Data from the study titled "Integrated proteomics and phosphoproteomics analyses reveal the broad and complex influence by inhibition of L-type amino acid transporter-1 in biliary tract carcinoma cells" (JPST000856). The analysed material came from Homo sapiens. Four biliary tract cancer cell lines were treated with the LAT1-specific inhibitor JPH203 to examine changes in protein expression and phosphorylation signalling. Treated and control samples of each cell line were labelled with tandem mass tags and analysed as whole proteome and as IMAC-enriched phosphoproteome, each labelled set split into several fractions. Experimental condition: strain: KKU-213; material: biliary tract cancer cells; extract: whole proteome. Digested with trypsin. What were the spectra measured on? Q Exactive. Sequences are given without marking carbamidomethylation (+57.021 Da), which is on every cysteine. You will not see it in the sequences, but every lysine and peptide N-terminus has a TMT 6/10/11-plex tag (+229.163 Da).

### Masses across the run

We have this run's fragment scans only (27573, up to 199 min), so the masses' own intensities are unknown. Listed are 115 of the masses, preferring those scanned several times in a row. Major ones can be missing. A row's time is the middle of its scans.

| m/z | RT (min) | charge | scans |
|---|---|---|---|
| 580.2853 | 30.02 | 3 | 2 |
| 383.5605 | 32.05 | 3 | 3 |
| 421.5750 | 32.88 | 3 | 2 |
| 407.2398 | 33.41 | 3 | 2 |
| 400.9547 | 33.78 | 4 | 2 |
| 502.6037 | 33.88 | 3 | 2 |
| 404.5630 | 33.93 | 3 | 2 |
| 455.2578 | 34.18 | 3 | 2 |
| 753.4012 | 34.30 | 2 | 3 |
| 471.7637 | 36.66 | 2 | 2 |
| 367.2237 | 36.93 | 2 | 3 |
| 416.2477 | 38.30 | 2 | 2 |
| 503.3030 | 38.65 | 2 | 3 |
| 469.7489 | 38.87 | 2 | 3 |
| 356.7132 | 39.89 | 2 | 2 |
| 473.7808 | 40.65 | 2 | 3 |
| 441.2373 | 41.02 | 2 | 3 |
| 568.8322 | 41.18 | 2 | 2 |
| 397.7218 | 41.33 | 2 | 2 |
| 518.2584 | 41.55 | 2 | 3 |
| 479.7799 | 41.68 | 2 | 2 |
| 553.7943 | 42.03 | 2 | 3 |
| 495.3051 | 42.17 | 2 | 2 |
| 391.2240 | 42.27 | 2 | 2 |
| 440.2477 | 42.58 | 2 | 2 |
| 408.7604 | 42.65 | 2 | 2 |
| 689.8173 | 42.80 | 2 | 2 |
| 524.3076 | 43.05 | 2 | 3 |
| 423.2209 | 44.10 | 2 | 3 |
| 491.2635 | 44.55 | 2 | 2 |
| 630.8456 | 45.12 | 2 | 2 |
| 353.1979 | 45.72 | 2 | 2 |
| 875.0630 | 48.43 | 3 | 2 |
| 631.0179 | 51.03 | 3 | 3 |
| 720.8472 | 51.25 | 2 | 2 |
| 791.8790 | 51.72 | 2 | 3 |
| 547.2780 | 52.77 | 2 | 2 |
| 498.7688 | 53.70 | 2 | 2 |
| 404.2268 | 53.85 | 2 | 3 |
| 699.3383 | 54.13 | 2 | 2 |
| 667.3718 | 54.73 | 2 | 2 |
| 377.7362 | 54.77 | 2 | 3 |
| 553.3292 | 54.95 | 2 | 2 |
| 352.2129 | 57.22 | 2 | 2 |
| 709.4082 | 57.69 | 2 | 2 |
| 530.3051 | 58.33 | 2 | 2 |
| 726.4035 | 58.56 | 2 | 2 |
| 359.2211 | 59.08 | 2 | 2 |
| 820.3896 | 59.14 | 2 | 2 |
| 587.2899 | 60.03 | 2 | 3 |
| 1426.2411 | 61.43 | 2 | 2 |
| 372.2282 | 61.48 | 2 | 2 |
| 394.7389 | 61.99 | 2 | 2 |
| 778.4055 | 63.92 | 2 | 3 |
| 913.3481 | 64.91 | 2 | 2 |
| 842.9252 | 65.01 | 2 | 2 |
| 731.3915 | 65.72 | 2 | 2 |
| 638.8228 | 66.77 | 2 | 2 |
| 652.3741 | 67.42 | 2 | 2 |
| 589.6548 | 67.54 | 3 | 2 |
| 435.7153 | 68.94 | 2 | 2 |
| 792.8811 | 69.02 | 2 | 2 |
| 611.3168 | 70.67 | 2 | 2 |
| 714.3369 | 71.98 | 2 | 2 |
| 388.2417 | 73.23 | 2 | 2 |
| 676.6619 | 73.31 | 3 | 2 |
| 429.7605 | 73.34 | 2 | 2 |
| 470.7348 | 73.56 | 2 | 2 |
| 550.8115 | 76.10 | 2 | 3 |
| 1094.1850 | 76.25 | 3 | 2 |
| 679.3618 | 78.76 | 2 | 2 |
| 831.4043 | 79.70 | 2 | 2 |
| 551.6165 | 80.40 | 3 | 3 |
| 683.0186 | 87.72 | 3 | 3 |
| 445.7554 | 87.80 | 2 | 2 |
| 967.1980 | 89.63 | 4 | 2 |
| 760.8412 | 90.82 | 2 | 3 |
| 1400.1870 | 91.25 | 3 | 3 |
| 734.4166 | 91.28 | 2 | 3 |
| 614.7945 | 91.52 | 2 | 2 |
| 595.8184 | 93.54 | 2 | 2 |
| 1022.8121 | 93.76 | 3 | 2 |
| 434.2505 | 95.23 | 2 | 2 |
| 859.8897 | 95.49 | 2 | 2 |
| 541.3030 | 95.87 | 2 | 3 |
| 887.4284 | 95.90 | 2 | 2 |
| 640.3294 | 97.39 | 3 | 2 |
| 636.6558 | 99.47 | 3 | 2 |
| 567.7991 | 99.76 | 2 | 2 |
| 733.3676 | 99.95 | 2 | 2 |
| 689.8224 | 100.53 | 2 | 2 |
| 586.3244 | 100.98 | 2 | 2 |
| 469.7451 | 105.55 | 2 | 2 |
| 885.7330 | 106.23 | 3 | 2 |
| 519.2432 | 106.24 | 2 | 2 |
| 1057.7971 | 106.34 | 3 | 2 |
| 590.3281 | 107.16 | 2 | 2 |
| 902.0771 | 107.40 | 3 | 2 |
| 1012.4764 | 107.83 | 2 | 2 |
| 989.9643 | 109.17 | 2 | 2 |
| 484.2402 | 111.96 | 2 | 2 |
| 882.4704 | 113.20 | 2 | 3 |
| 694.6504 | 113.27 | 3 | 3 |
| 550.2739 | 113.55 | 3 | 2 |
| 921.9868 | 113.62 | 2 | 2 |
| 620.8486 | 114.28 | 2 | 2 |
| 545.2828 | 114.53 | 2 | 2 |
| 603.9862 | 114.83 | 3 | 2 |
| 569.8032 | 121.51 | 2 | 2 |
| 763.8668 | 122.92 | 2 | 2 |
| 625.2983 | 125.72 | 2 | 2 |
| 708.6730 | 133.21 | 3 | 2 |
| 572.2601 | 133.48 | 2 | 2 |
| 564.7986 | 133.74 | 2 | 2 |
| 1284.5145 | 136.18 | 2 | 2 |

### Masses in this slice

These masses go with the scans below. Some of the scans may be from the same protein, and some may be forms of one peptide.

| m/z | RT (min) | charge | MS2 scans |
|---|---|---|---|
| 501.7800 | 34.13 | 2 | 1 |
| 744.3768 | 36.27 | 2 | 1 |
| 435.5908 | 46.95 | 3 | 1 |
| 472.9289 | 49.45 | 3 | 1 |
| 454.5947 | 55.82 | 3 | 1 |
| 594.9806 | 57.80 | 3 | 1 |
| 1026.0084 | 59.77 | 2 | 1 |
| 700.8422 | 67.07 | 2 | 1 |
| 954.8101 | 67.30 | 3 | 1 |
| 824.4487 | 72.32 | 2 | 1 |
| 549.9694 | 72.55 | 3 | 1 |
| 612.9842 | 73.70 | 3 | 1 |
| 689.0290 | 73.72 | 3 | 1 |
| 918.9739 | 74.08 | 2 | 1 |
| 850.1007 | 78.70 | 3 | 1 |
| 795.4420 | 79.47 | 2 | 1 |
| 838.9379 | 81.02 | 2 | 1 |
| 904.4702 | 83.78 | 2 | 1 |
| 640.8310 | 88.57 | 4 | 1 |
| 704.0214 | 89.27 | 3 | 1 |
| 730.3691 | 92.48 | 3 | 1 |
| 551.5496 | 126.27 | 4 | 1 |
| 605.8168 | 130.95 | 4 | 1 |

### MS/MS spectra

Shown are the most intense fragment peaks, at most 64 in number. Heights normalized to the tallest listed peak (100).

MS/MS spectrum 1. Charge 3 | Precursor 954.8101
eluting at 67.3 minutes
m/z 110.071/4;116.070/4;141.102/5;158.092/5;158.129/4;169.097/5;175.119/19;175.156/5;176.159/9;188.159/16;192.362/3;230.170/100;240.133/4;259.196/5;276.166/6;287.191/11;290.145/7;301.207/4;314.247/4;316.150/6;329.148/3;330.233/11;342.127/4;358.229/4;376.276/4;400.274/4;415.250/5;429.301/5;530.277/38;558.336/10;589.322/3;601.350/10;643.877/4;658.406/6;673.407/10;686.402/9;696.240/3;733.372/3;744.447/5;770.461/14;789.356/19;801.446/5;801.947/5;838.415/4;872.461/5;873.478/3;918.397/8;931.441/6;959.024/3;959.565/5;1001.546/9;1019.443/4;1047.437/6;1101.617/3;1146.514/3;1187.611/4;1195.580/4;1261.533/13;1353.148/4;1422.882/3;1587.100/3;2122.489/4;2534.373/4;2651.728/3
Putative IDs: {"GAGDGSDEEVDGKADGAEAKPAE": "99%"}
Source protein: Myosin-9 (MYH9, P35579)
Peak annotations: tag ion = 230.17, a1 = 259.20, b1 = 287.19, y3 = 316.15, a2 = 330.23, b2 = 358.23, b3 = 415.25, b4 = 530.28, int. DGKA = 601.35, y4 = 673.41, y5 = 744.45, b7 = 789.36, y12++ = 801.45, y12++ 13C = 801.95, b13++ = 838.42, y6 = 873.48, b8 = 918.40, b15++ = 931.44, y8 = 1001.55, a9 = 1019.44, b9 = 1047.44, b10 = 1146.51, y10 = 1187.61, b11 = 1261.53

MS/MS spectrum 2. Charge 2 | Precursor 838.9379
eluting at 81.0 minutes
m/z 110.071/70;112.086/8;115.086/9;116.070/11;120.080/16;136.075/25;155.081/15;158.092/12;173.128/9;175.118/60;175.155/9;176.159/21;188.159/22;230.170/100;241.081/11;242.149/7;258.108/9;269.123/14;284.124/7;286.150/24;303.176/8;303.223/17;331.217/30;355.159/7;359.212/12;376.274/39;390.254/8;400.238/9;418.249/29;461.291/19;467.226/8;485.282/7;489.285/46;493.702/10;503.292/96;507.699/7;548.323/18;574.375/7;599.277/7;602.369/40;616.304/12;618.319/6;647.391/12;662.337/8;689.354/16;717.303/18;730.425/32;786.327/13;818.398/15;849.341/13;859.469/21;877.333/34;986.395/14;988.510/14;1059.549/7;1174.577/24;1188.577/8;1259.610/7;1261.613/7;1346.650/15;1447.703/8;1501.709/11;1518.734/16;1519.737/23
Putative IDs: {"TSALQEEADSIQR": "99%"}
Source protein: Nesprin-2 (SYNE2, Q8WXH0)
Peak annotations: imm R-NH3 = 112.09, y1-NH3 = 158.09, y1 = 175.12, tag ion = 230.17, int. LQ = 242.15, int. QE = 258.11, y2-NH3 = 286.15, y2 = 303.18, a1 = 303.22, b1 = 331.22, a2 = 390.25, b2-H2O = 400.24, b2 = 418.25, a3 = 461.29, y4-H2O = 485.28, b3 = 489.29, y4 = 503.29, a4 = 574.38, b4 = 602.37, y5 = 618.32, y6 = 689.35, b5 = 730.43, y7 = 818.40, b6 = 859.47, b7 = 988.51, b8 = 1059.55, b9 = 1174.58, y10 = 1188.58, y11 = 1259.61, b10 = 1261.61, y12 = 1346.65

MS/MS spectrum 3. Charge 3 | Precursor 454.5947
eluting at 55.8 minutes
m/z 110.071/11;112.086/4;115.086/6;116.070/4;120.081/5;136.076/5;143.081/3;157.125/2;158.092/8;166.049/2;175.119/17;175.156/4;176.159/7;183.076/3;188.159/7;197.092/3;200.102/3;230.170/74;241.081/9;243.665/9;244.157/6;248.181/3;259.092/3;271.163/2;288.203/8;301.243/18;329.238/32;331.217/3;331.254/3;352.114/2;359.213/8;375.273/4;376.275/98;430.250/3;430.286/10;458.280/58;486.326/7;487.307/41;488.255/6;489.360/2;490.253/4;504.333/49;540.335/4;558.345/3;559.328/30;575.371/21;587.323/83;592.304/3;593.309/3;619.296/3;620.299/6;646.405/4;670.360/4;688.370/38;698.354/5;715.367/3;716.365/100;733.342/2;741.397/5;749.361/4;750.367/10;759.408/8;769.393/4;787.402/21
Putative IDs: {"VEEEAAQK": "99%"}
Source protein: Myosin-9 (MYH9, P35579)
Peak annotations: int. AA-CO = 115.09, int. AA = 143.08, int. AQ = 200.10, tag ion = 230.17, int. EE-H2O = 241.08, y2-NH3++ = 244.16, int. EE = 259.09, a1 = 301.24, b1 = 329.24, y1 = 376.28, a2 = 430.29, b2 = 458.28, y2-H2O = 486.33, y2-NH3 = 487.31, y2 = 504.33, y3-NH3 = 558.35, a3 = 559.33, y3 = 575.37, b3 = 587.32, y4 = 646.41, a4 = 688.37, b4-H2O = 698.35, b4 = 716.37, a5 = 759.41, b5-H2O = 769.39, b5 = 787.40

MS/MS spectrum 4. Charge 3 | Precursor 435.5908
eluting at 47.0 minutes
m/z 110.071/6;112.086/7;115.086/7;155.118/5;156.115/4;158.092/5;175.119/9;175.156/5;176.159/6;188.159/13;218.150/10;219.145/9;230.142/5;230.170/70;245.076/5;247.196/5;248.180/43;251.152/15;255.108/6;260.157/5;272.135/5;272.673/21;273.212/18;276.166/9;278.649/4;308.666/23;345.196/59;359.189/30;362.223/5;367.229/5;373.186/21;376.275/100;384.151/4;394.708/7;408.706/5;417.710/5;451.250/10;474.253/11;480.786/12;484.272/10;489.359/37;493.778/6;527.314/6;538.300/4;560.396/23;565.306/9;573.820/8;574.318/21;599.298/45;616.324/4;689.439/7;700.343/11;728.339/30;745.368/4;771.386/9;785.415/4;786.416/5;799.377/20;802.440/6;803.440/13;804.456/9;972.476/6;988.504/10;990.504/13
Putative IDs: {"N[+0.9840]RDEAIK": "99%"}
Source protein: Myosin-9 (MYH9, P35579)
Peak annotations: imm R-NH3 = 112.09, tag ion = 230.17, int. DE = 245.08, b2++ = 251.15, int. RD = 272.14, b3++ = 308.67, b1 = 345.20, b4++ = 373.19, y1 = 376.28, b5++ = 408.71, y6++ = 480.79, b2-NH3 = 484.27, y2 = 489.36, y3 = 560.40, b3-NH3 = 599.30, b3 = 616.32, y4 = 689.44, b4-NH3 = 728.34, b4 = 745.37, b5-NH3 = 799.38

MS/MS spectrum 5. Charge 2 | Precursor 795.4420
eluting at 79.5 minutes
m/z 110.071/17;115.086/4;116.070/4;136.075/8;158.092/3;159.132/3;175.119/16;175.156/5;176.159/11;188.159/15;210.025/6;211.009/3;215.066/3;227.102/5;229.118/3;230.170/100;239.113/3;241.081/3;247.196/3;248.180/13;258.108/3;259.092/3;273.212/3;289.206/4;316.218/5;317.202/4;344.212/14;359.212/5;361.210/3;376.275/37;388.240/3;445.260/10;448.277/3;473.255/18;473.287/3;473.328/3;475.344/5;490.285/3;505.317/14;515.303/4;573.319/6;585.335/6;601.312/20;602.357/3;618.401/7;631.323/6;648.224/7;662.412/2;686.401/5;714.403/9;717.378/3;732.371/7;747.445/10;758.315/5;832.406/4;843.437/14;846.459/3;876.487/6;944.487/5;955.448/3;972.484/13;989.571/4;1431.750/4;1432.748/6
Putative IDs: {"NEQLEEIEK": "99%"}
Source protein: Nesprin-2 (SYNE2, Q8WXH0)
Peak annotations: tag ion = 230.17, a1 = 316.22, b1 = 344.21, y1 = 376.28, a2 = 445.26, b2 = 473.26, y2 = 505.32, a3 = 573.32, b3 = 601.31, y3 = 618.40, a4 = 686.40, b4 = 714.40, y4 = 747.45, b5 = 843.44, y5 = 876.49, a6 = 944.49, b6-NH3 = 955.45, b6 = 972.48, y6 = 989.57

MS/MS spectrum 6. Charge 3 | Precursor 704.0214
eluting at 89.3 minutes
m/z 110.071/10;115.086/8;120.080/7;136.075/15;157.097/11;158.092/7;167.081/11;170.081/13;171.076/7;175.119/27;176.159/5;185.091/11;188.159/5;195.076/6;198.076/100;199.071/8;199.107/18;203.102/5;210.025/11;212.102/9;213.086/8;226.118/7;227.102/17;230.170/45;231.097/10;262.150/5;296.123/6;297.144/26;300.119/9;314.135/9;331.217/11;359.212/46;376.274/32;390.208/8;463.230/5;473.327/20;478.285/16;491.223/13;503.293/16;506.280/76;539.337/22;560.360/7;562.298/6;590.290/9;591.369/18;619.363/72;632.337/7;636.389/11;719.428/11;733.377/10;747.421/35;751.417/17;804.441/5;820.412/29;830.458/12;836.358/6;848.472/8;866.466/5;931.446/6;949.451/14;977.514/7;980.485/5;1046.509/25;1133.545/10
Putative IDs: {"EFLQTESPESTELQSR": "99%"}
Source protein: Nesprin-2 (SYNE2, Q8WXH0)
Peak annotations: imm F = 120.08, int. SP-CO = 157.10, y1-NH3 = 158.09, int. SP-H2O = 167.08, y1 = 175.12, int. SP = 185.09, int. PE-CO = 199.11, int. TE-CO = 203.10, int. TE-H2O = 213.09, int. PE = 227.10, tag ion = 230.17, int. TE = 231.10, y2 = 262.15, int. ESP-H2O = 296.12, int. ESP = 314.14, a1 = 331.22, b1 = 359.21, y3 = 390.21, a2 = 478.29, y4 = 503.29, b2 = 506.28, a3 = 591.37, b3 = 619.36, y5 = 632.34, a4 = 719.43, y6 = 733.38, b4 = 747.42, y7 = 820.41, b5-H2O = 830.46, b5 = 848.47, y8-H2O = 931.45, y8 = 949.45, b6 = 977.51, y9 = 1046.51, y10 = 1133.55

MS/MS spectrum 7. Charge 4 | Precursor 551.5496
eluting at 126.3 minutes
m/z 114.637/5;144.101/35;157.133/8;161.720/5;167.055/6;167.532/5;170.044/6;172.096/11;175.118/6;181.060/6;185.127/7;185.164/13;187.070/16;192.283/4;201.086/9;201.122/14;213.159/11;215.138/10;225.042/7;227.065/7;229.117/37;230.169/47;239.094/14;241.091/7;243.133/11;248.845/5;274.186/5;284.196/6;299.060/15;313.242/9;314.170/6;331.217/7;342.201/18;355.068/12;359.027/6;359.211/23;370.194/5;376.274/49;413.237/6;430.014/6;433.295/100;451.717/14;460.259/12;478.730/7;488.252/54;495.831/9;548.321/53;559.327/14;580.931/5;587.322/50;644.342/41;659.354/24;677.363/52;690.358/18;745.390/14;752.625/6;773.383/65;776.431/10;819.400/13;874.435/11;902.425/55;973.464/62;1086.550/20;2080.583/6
Putative IDs: {"EEVGEEAIVELVEN[+0.9840]GK": "99%"}
Source protein: Myosin-9 (MYH9, P35579)
Peak annotations: int. AI-CO = 157.13, int. AI = 185.13, int. IV-CO = 185.16, int. GE = 187.07, int. EA = 201.09, int. EV-CO = 201.12, int. IV = 213.16, int. EL-CO = 215.14, int. EV = 229.12, tag ion = 230.17, int. EL = 243.13, int. AIV = 284.20, int. EAI = 314.17, a1 = 331.22, int. IVE = 342.20, b1 = 359.21, y1 = 376.27, int. EAIV = 413.24, y2 = 433.30, a2 = 460.26, b2 = 488.25, y3 = 548.32, b3 = 587.32, b4 = 644.34, y4-H2O = 659.35, y4 = 677.36, a5 = 745.39, b5 = 773.38, y5 = 776.43, a6 = 874.44, b6 = 902.43, b7 = 973.46, b8 = 1086.55

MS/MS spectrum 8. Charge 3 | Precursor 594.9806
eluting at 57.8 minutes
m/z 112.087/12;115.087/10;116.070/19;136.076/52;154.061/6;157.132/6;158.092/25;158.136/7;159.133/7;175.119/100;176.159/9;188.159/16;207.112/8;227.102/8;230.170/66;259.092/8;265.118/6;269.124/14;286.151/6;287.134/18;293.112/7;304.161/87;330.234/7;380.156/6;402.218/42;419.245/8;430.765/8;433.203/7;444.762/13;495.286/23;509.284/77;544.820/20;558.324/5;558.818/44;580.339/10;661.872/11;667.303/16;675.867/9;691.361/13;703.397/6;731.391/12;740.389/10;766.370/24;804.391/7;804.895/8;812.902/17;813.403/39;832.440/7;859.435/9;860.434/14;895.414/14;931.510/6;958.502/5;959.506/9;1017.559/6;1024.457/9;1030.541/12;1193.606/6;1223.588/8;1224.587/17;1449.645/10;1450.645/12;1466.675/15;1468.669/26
Putative IDs: {"GDKEEVAYEER": "99%"}
Source protein: Heme-binding protein 1 (HEBP1, Q9NRV9)
Peak annotations: imm R-NH3 = 112.09, imm Y = 136.08, y1-NH3 = 158.09, y1 = 175.12, tag ion = 230.17, int. EE = 259.09, int. YE-CO = 265.12, y2-H2O = 286.15, y2-NH3 = 287.13, int. YE = 293.11, y2 = 304.16, b2 = 402.22, y3 = 433.20, b4++ = 444.76, b5++ = 509.28, b6++ = 558.82, y5 = 667.30, b8++ = 675.87, y9++ = 691.36, b9-H2O++ = 731.39, b9++ = 740.39, y6 = 766.37, y7 = 895.41, b5 = 1017.56, y8 = 1024.46

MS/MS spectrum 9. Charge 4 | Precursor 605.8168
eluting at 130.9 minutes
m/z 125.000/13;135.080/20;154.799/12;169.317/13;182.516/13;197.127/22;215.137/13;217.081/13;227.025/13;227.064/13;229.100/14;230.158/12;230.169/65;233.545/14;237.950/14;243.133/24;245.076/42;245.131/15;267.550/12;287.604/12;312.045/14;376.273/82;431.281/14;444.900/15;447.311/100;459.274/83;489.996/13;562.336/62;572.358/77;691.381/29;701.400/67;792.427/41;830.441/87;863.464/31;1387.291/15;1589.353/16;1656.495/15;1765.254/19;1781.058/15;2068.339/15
Putative IDs: {"TQLEELEDELQATEDAK": "99%"}
Source protein: Myosin-9 (MYH9, P35579) (or a close relative)
Peak annotations: int. LE-CO = 215.14, int. ED-CO = 217.08, int. ED-H2O = 227.06, tag ion = 230.17, int. LE = 243.13, int. ED = 245.08, y1 = 376.27, a2 = 431.28, y2 = 447.31, b2 = 459.27, y3 = 562.34, b3 = 572.36, y4 = 691.38, b4 = 701.40, y5 = 792.43, b5 = 830.44, y6 = 863.46

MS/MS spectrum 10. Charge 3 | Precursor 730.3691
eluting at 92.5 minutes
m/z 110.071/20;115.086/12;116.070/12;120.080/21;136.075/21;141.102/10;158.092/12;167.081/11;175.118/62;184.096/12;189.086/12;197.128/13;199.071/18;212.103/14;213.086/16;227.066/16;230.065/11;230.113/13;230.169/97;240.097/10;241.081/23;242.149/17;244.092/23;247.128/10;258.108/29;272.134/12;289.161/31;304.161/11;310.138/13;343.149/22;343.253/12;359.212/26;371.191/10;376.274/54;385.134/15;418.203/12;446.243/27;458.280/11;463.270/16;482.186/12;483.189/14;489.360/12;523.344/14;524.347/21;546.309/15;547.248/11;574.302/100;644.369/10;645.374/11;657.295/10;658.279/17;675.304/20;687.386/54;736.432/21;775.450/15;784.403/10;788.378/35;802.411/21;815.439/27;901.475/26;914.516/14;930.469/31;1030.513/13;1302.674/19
Putative IDs: {"ESQLQDTQELLQEENR": "99%"}
Source protein: Myosin-9 (MYH9, P35579)
Peak annotations: y1-NH3 = 158.09, y1 = 175.12, int. TQ-H2O = 212.10, int. TQ = 230.11, tag ion = 230.17, int. QE-H2O = 240.10, int. QL = 242.15, int. QD = 244.09, int. QE = 258.11, y2-NH3 = 272.13, y2 = 289.16, b1 = 359.21, int. QEL = 371.19, y3 = 418.20, b2 = 446.24, a3 = 546.31, y4 = 547.25, b3 = 574.30, y5-H2O = 657.30, y5-NH3 = 658.28, y5 = 675.30, b4 = 687.39, b5 = 815.44, y7 = 901.48, b6 = 930.47, y8 = 1030.51

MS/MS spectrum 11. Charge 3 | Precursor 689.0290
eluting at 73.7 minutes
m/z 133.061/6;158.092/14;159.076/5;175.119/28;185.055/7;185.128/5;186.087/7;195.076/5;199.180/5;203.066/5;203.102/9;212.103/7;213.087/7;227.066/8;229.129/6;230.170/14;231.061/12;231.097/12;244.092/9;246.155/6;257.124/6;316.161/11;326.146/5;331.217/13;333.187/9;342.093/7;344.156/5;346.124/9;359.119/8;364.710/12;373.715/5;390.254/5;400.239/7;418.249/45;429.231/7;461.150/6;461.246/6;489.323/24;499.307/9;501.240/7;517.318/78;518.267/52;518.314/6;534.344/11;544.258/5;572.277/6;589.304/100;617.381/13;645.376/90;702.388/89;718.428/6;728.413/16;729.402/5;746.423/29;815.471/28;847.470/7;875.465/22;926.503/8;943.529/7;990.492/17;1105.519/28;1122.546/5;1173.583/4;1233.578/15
Putative IDs: unassigned

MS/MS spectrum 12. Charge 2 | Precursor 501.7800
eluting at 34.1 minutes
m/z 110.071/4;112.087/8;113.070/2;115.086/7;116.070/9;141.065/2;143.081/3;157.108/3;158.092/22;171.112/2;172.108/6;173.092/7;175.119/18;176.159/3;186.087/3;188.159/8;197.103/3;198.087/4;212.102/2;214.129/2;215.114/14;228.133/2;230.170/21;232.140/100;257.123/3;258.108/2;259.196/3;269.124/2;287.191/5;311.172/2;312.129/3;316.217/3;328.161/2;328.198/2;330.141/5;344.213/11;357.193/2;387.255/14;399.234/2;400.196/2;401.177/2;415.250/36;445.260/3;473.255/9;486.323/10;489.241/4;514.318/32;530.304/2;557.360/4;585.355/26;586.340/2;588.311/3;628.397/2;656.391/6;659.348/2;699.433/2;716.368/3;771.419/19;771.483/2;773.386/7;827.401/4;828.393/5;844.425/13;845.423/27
Putative IDs: {"GGAVAADGR": "99%"}
Source protein: Segment polarity protein dishevelled homolog DVL-1 (DVL1, O14640) (or a close relative)
Peak annotations: imm R-NH3 = 112.09, int. AA-CO = 115.09, int. AA = 143.08, y1-H2O = 157.11, y1-NH3 = 158.09, int. AV = 171.11, y1 = 175.12, y2-H2O = 214.13, y2-NH3 = 215.11, int. GAV = 228.13, tag ion = 230.17, y2 = 232.14, int. AAD = 258.11, a1 = 259.20, b1 = 287.19, a2 = 316.22, y3-NH3 = 330.14, b2 = 344.21, a3 = 387.26, y4-H2O = 400.20, y4-NH3 = 401.18, b3 = 415.25, a4 = 486.32, y5 = 489.24, b4 = 514.32, a5 = 557.36, b5 = 585.36, y6 = 588.31, a6 = 628.40, b6 = 656.39, y7 = 659.35, y8 = 716.37, b7 = 771.42

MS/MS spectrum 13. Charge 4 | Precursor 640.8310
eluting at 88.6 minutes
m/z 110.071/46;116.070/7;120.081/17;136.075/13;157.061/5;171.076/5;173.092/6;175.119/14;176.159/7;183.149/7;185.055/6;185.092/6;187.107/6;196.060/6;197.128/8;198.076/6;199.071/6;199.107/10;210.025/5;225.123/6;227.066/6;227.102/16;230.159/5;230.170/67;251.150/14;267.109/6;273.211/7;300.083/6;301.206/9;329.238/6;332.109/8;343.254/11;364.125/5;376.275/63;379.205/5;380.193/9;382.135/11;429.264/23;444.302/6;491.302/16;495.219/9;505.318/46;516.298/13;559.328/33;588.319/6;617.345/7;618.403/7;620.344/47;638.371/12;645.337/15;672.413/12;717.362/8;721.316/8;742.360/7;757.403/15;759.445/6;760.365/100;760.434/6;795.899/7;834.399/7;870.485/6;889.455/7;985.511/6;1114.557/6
Putative IDs: {"AQSEDPLPELHEDLHN[+0.9840]EK": "99%"}
Source protein: Nesprin-2 (SYNE2, Q8WXH0)
Peak annotations: imm H = 110.07, int. PE-CO = 199.11, int. PE = 227.10, tag ion = 230.17, int. LH = 251.15, int. HE = 267.11, a1 = 273.21, b1 = 301.21, int. SED = 332.11, int. HED-H2O = 364.13, y1 = 376.28, y4++ = 379.21, int. ELH = 380.19, int. HED = 382.14, b2 = 429.26, int. LHED = 495.22, y2 = 505.32, b3 = 516.30, a4 = 617.35, y3 = 620.34, b4 = 645.34, int. PELHED = 721.32, b5-H2O = 742.36, y4 = 757.40, b5 = 760.37, y11++ = 795.90, y5 = 870.49, y6 = 985.51, y7 = 1114.56

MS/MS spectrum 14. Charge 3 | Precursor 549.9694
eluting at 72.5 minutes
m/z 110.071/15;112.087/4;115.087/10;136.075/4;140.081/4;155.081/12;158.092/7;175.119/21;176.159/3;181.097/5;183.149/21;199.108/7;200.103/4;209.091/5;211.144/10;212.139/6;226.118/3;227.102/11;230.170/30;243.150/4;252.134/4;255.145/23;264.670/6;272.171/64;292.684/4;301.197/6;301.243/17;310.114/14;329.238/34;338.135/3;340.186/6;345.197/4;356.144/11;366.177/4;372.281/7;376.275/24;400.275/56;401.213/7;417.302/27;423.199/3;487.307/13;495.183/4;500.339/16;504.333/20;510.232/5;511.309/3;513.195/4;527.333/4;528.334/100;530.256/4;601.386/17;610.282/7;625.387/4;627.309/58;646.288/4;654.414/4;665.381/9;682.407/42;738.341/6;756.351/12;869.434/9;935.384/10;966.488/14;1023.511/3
Putative IDs: {"VAQPGPLEPEEPR": "99%"}
Source protein: DDRGK domain-containing protein 1 (DDRGK1, Q96HY6)
Peak annotations: imm R-NH3 = 112.09, int. PG = 155.08, y1-NH3 = 158.09, y1 = 175.12, int. PL-CO = 183.15, int. EP-CO = 199.11, int. AQ = 200.10, int. EP-H2O = 209.09, int. PL = 211.14, int. QP = 226.12, int. EP = 227.10, tag ion = 230.17, int. PGP = 252.13, y2-NH3 = 255.15, y2 = 272.17, a1 = 301.24, b1 = 329.24, int. EPE-H2O = 338.14, int. PLE = 340.19, int. EPE = 356.14, a2 = 372.28, b2 = 400.28, y3 = 401.21, a3 = 500.34, b3-NH3 = 511.31, b3 = 528.33, y4 = 530.26, y5-NH3 = 610.28, b4 = 625.39, y5 = 627.31, a5 = 654.41, b5-NH3 = 665.38, b5 = 682.41, y6-H2O = 738.34, y6 = 756.35, y7 = 869.43, y8 = 966.49, y9 = 1023.51

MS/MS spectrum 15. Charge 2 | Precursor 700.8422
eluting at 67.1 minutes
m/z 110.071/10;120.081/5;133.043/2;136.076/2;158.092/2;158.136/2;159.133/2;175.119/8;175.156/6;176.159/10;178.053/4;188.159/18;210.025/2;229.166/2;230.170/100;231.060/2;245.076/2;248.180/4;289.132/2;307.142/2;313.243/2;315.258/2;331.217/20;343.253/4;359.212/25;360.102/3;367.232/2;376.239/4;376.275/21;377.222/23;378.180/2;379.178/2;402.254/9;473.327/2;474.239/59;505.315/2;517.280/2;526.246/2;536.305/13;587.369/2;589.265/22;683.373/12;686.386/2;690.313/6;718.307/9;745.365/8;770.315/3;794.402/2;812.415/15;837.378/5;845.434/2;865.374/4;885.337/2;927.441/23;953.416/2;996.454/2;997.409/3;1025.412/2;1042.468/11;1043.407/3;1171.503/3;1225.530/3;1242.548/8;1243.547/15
Putative IDs: {"EN[+0.9840]DEFCK": "99%"}
Source protein: Sorbitol dehydrogenase (SORD, Q00796)
Peak annotations: imm F = 120.08, imm C(cam) = 133.04, tag ion = 230.17, int. N[+0.9840]D = 231.06, int. DE = 245.08, a1 = 331.22, b1 = 359.21, int. N[+0.9840]DE = 360.10, y1 = 376.28, b2 = 474.24, y2 = 536.31, b3 = 589.27, y3 = 683.37, a4 = 690.31, b4 = 718.31, y4-H2O = 794.40, y4 = 812.42, a5 = 837.38, b5 = 865.37, y5 = 927.44, a6 = 997.41, b6 = 1025.41, y6 = 1042.47

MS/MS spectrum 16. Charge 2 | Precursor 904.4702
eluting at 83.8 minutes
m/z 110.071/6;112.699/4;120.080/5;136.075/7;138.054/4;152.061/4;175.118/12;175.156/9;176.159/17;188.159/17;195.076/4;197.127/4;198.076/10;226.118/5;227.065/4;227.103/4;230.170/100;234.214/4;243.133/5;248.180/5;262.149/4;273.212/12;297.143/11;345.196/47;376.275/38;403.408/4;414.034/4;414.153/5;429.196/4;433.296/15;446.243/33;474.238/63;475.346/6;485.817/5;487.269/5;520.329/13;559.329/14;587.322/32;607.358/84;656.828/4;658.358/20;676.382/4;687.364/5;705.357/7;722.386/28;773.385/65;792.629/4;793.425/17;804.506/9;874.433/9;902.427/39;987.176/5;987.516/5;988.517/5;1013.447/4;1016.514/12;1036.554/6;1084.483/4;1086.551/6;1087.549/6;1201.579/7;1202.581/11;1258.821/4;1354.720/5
Putative IDs: {"DELADEIAN[+0.9840]SSGK": "99%"}
Source protein: Myosin-9 (MYH9, P35579)
Peak annotations: tag ion = 230.17, int. EL = 243.13, b1 = 345.20, y1 = 376.28, int. ELAD = 429.20, y2 = 433.30, a2 = 446.24, b2 = 474.24, y3 = 520.33, a3 = 559.33, b3 = 587.32, y4 = 607.36, b4 = 658.36, y5-NH3 = 705.36, y5 = 722.39, b5 = 773.39, y6 = 793.43, a6 = 874.43, b6 = 902.43, b8 = 1086.55, b8 13C = 1087.55, b9 = 1201.58, b9 13C = 1202.58

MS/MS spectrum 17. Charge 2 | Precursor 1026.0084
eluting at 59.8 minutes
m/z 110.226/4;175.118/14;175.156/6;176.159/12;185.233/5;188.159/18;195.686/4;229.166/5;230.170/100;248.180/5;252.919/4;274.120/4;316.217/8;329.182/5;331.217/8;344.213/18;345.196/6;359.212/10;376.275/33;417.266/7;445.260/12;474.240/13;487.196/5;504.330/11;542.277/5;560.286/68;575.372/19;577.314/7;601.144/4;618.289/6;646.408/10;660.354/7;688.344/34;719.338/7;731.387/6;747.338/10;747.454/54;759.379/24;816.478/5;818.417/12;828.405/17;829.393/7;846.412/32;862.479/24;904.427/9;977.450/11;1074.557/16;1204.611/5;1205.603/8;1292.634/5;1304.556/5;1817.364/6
Putative IDs: {"NTDQASMPDN[+0.9840]TAAQK": "99%"}
Source protein: Myosin-9 (MYH9, P35579) (or a close relative)
Peak annotations: tag ion = 230.17, a1 = 316.22, b1 = 344.21, y1 = 376.28, a2 = 417.27, b2 = 445.26, y2 = 504.33, b3-H2O = 542.28, b3 = 560.29, y3 = 575.37, y4 = 646.41, a4 = 660.35, b4 = 688.34, a5 = 731.39, y5 = 747.45, b5 = 759.38, a6 = 818.42, b6-H2O = 828.41, b6-NH3 = 829.39, b6 = 846.41, y6 = 862.48, b7 = 977.45, y8 = 1074.56, y9 = 1205.60, y10 = 1292.63, b10 = 1304.56

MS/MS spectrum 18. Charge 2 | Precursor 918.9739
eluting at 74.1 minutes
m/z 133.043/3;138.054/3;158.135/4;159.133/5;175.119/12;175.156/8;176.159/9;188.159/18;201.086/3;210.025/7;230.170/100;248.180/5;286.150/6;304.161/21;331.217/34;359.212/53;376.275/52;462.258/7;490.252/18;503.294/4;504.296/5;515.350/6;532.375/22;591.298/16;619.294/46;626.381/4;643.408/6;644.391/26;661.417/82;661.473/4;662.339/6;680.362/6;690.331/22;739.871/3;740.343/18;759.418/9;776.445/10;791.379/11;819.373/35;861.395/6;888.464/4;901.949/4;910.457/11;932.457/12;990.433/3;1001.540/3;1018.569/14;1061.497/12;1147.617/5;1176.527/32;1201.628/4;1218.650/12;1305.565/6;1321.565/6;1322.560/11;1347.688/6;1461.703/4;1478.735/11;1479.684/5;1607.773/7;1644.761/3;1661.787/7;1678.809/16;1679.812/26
Putative IDs: {"EMEAELEDERK": "99%"}
Source protein: Myosin-9 (MYH9, P35579)
Peak annotations: int. EA = 201.09, tag ion = 230.17, int. ER = 286.15, a1 = 331.22, b1 = 359.21, y1 = 376.28, a2 = 462.26, b2 = 490.25, y2-NH3 = 515.35, y2 = 532.38, a3 = 591.30, b3 = 619.29, y3-H2O = 643.41, y3-NH3 = 644.39, y3 = 661.42, a4 = 662.34, b4 = 690.33, y10++ = 739.87, y4-NH3 = 759.42, y4 = 776.45, a5 = 791.38, b5 = 819.37, y5-NH3 = 888.46, precursor-NH3++ = 910.46, b6 = 932.46, y6-NH3 = 1001.54, y6 = 1018.57, b7 = 1061.50, y7 = 1147.62, b8 = 1176.53, y8-NH3 = 1201.63, y8 = 1218.65, b9 = 1305.57, y9 = 1347.69, y10-NH3 = 1461.70, y10 = 1478.74

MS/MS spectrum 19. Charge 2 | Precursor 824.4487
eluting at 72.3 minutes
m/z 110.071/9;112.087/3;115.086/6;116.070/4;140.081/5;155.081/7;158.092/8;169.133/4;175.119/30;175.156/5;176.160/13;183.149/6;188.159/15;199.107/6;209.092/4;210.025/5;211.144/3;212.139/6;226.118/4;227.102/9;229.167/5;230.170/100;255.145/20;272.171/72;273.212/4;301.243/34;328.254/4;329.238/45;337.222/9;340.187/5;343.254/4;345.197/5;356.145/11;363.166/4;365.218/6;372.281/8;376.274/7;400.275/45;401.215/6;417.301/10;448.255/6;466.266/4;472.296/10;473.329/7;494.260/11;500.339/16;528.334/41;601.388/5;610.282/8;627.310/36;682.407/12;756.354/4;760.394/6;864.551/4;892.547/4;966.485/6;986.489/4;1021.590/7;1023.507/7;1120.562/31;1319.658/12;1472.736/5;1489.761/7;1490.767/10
Same neutral mass as scan 14, at another charge and at about the same time. The peaks in common include scan 14's b5, y1, y2, y3, y5, y6, y8 and y9.
Putative IDs: {"VAQPGPLEPEEPR": "99%"}
Source protein: DDRGK domain-containing protein 1 (DDRGK1, Q96HY6)
Peak annotations: imm R-NH3 = 112.09, int. PG = 155.08, y1-NH3 = 158.09, y1 = 175.12, int. PL-CO = 183.15, int. EP-CO = 199.11, int. EP-H2O = 209.09, int. PL = 211.14, int. QP = 226.12, int. EP = 227.10, tag ion = 230.17, y2-NH3 = 255.15, y2 = 272.17, a1 = 301.24, b1 = 329.24, int. PLE = 340.19, int. EPE = 356.15, int. PGPL = 365.22, a2 = 372.28, b2 = 400.28, y3 = 401.22, int. PGPLE = 494.26, a3 = 500.34, b3 = 528.33, y5-NH3 = 610.28, y5 = 627.31, b5 = 682.41, y6 = 756.35, a7 = 864.55, b7 = 892.55, y8 = 966.49, b8 = 1021.59, y9 = 1023.51, y10 = 1120.56, y12 = 1319.66

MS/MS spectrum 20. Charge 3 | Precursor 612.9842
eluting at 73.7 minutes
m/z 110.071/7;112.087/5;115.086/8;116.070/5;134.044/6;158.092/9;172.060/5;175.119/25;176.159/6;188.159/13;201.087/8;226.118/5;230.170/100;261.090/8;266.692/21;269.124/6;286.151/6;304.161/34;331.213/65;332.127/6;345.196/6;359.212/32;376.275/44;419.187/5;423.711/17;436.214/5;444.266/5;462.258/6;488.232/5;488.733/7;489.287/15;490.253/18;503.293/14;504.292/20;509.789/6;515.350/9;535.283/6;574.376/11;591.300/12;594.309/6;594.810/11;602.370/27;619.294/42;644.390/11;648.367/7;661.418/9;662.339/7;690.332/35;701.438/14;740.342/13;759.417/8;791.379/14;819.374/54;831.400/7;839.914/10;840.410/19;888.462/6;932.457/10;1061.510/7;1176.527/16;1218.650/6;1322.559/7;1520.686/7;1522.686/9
The same neutral mass as scan 18, in a different charge state and at about the same time. Recurring here: that scan's b4, b5, b6, b7, b8, y1, y3 and y8.
Putative IDs: {"EMEAELEDERK": "99%"}
Source protein: Myosin-9 (MYH9, P35579)
Peak annotations: imm R-NH3 = 112.09, int. EA = 201.09, tag ion = 230.17, int. ME = 261.09, y2++ = 266.69, int. ER = 286.15, y3++ = 331.21, int. MEA = 332.13, b1 = 359.21, y1 = 376.28, a2 = 462.26, b2 = 490.25, y6++ = 509.79, y2-NH3 = 515.35, a3 = 591.30, b3 = 619.29, y3-NH3 = 644.39, y3 = 661.42, a4 = 662.34, b4 = 690.33, y4-NH3 = 759.42, a5 = 791.38, b5 = 819.37, y5-NH3 = 888.46, b6 = 932.46, b7 = 1061.51, b8 = 1176.53, y8 = 1218.65

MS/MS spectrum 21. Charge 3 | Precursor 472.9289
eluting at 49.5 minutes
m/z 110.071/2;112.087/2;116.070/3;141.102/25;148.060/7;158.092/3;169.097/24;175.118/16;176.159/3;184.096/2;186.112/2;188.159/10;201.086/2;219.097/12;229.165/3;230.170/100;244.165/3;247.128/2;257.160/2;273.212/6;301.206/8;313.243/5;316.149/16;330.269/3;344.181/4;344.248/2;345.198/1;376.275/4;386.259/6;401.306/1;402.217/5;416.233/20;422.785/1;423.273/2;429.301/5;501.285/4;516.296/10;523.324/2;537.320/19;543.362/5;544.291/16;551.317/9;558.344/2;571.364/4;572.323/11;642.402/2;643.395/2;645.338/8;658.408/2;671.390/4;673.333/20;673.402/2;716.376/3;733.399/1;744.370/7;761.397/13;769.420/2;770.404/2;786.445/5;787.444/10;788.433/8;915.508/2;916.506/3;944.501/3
Putative IDs: {"ADGAEAKPAE": "99%"}
Source protein: Myosin-9 (MYH9, P35579)
Peak annotations: y1 = 148.06, y2-H2O = 201.09, y2 = 219.10, tag ion = 230.17, a1 = 273.21, b1 = 301.21, y3 = 316.15, b2 = 416.23, a4 = 516.30, b4 = 544.29, b7++ = 551.32, int. EAK = 558.34, a5 = 645.34, b5 = 673.33, y4 = 673.40, a6 = 716.38, b6 = 744.37

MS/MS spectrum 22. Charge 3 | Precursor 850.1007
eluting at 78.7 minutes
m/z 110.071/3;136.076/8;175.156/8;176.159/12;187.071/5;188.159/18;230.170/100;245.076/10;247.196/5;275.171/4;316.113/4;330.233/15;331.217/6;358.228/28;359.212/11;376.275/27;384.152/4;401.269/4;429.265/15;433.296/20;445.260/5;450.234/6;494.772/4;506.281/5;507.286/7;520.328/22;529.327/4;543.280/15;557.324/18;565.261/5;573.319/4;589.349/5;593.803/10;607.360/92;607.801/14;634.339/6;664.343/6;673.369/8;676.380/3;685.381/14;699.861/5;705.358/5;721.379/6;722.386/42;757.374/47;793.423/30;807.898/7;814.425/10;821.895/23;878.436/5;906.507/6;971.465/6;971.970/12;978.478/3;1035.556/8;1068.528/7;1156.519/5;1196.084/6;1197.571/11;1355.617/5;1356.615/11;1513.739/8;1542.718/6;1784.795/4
Relative to scan 16, the neutral mass is about 740.35 Da heavier. The peaks in common include that scan's y1, y2, y3, y4, y5 and y6. Moved by the same mass: that scan's b5 to 1513.74 (b11 here).
Putative IDs: {"QAQQERDELADEIAN[+0.9840]SSGK": "99%"}
Source protein: Myosin-9 (MYH9, P35579)
Peak annotations: int. AD = 187.07, tag ion = 230.17, int. DE = 245.08, int. ADE = 316.11, a1 = 330.23, b1 = 358.23, y1 = 376.28, a2 = 401.27, b2 = 429.27, y2 = 433.30, y3 = 520.33, a3 = 529.33, b7++ = 543.28, b3 = 557.32, y4-H2O = 589.35, y4 = 607.36, b8++ = 607.80, b9++ = 664.34, b4 = 685.38, b10++ = 699.86, y5-NH3 = 705.36, y5 = 722.39, b11++ = 757.37, y6 = 793.42, b5 = 814.43, b12++ = 821.90, b13++ = 878.44, y7 = 906.51, b15++ = 971.47, b15++ 13C = 971.97, y8 = 1035.56, b7-NH3 = 1068.53, b8-NH3 = 1197.57, b11 = 1513.74

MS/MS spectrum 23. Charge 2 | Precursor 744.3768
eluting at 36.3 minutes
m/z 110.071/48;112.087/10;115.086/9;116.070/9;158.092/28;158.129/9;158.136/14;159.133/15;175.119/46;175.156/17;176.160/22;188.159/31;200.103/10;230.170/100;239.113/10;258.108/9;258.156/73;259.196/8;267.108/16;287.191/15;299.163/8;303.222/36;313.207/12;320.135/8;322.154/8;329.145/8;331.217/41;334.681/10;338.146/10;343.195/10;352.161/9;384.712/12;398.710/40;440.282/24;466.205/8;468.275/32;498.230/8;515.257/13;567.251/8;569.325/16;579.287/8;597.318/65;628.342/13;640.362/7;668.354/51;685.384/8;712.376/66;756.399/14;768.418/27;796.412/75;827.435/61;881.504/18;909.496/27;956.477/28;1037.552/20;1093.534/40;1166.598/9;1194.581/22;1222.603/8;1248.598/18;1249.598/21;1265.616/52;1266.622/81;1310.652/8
Putative IDs: {"THEAQIQEM[+15.9949]R": "99%"}
Source protein: Myosin-9 (MYH9, P35579)
Peak annotations: imm H = 110.07, imm R-NH3 = 112.09, y1-NH3 = 158.09, y1 = 175.12, tag ion = 230.17, y2-CH4SO = 258.16, a1 = 303.22, int. HEA-H2O = 320.14, y2 = 322.15, int. EAQ = 329.15, b1 = 331.22, int. HEA = 338.15, b5++ = 398.71, a2 = 440.28, int. HEAQ = 466.21, b2 = 468.28, y4-CH4SO = 515.26, a3 = 569.33, b3 = 597.32, y5-CH4SO = 628.34, a4 = 640.36, b4 = 668.35, precursor-CH4SO++ = 712.38, y6-CH4SO = 756.40, a5 = 768.42, b5 = 796.41, y7-CH4SO = 827.44, a6 = 881.50, b6 = 909.50, y8-CH4SO = 956.48, b7 = 1037.55, y9-CH4SO = 1093.53, b8 = 1166.60

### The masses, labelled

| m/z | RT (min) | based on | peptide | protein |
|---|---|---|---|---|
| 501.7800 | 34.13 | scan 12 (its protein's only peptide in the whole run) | GGAVAADGR | DVL1 (or a close relative) (rests on one peptide) |
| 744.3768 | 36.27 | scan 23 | THEAQIQEM[+15.9949]R | MYH9 |
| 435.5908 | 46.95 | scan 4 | N[+0.9840]RDEAIK | MYH9 |
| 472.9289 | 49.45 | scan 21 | ADGAEAKPAE | MYH9 |
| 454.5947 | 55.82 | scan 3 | VEEEAAQK | MYH9 |
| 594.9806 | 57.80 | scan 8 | GDKEEVAYEER | HEBP1 |
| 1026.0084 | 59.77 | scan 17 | NTDQASMPDN[+0.9840]TAAQK | MYH9 (or a close relative) |
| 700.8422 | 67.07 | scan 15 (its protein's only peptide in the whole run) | EN[+0.9840]DEFCK | SORD (rests on one peptide) |
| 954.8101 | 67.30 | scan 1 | GAGDGSDEEVDGKADGAEAKPAE | MYH9 |
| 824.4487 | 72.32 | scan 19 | VAQPGPLEPEEPR | DDRGK1 |
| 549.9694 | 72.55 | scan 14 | VAQPGPLEPEEPR | DDRGK1 |
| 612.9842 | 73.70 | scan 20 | EMEAELEDERK | MYH9 |
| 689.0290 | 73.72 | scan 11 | unknown | - |
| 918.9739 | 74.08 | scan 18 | EMEAELEDERK | MYH9 |
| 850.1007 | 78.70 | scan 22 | QAQQERDELADEIAN[+0.9840]SSGK | MYH9 |
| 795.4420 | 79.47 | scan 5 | NEQLEEIEK | SYNE2 |
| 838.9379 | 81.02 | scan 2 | TSALQEEADSIQR | SYNE2 |
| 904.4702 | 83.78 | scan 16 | DELADEIAN[+0.9840]SSGK | MYH9 |
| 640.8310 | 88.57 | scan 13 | AQSEDPLPELHEDLHN[+0.9840]EK | SYNE2 |
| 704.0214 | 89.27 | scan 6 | EFLQTESPESTELQSR | SYNE2 |
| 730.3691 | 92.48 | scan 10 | ESQLQDTQELLQEENR | MYH9 |
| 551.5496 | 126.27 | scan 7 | EEVGEEAIVELVEN[+0.9840]GK | MYH9 |
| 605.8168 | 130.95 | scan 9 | TQLEELEDELQATEDAK | MYH9 (or a close relative) |

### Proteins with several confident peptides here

- Scans 1, 3, 4, 7, 9, 10, 16, 17, 18, 20, 21, 22 and 23: 12 peptides of Myosin-9 (MYH9, P35579). These scans cover residues 48-63, 359-373, 1092-1099, 1182-1191, 1307-1322, 1539-1555, 1593-1603, 1632-1638, 1698-1716 and 1938-1960 of its 1960 residues. 2 of the peptides could also come from a close relative.
- Scans 2, 5, 6 and 13: 4 peptides of Nesprin-2 (SYNE2, Q8WXH0). These scans cover residues 2452-2460, 2952-2964, 5831-5848 and 6619-6634 of its 6885 residues.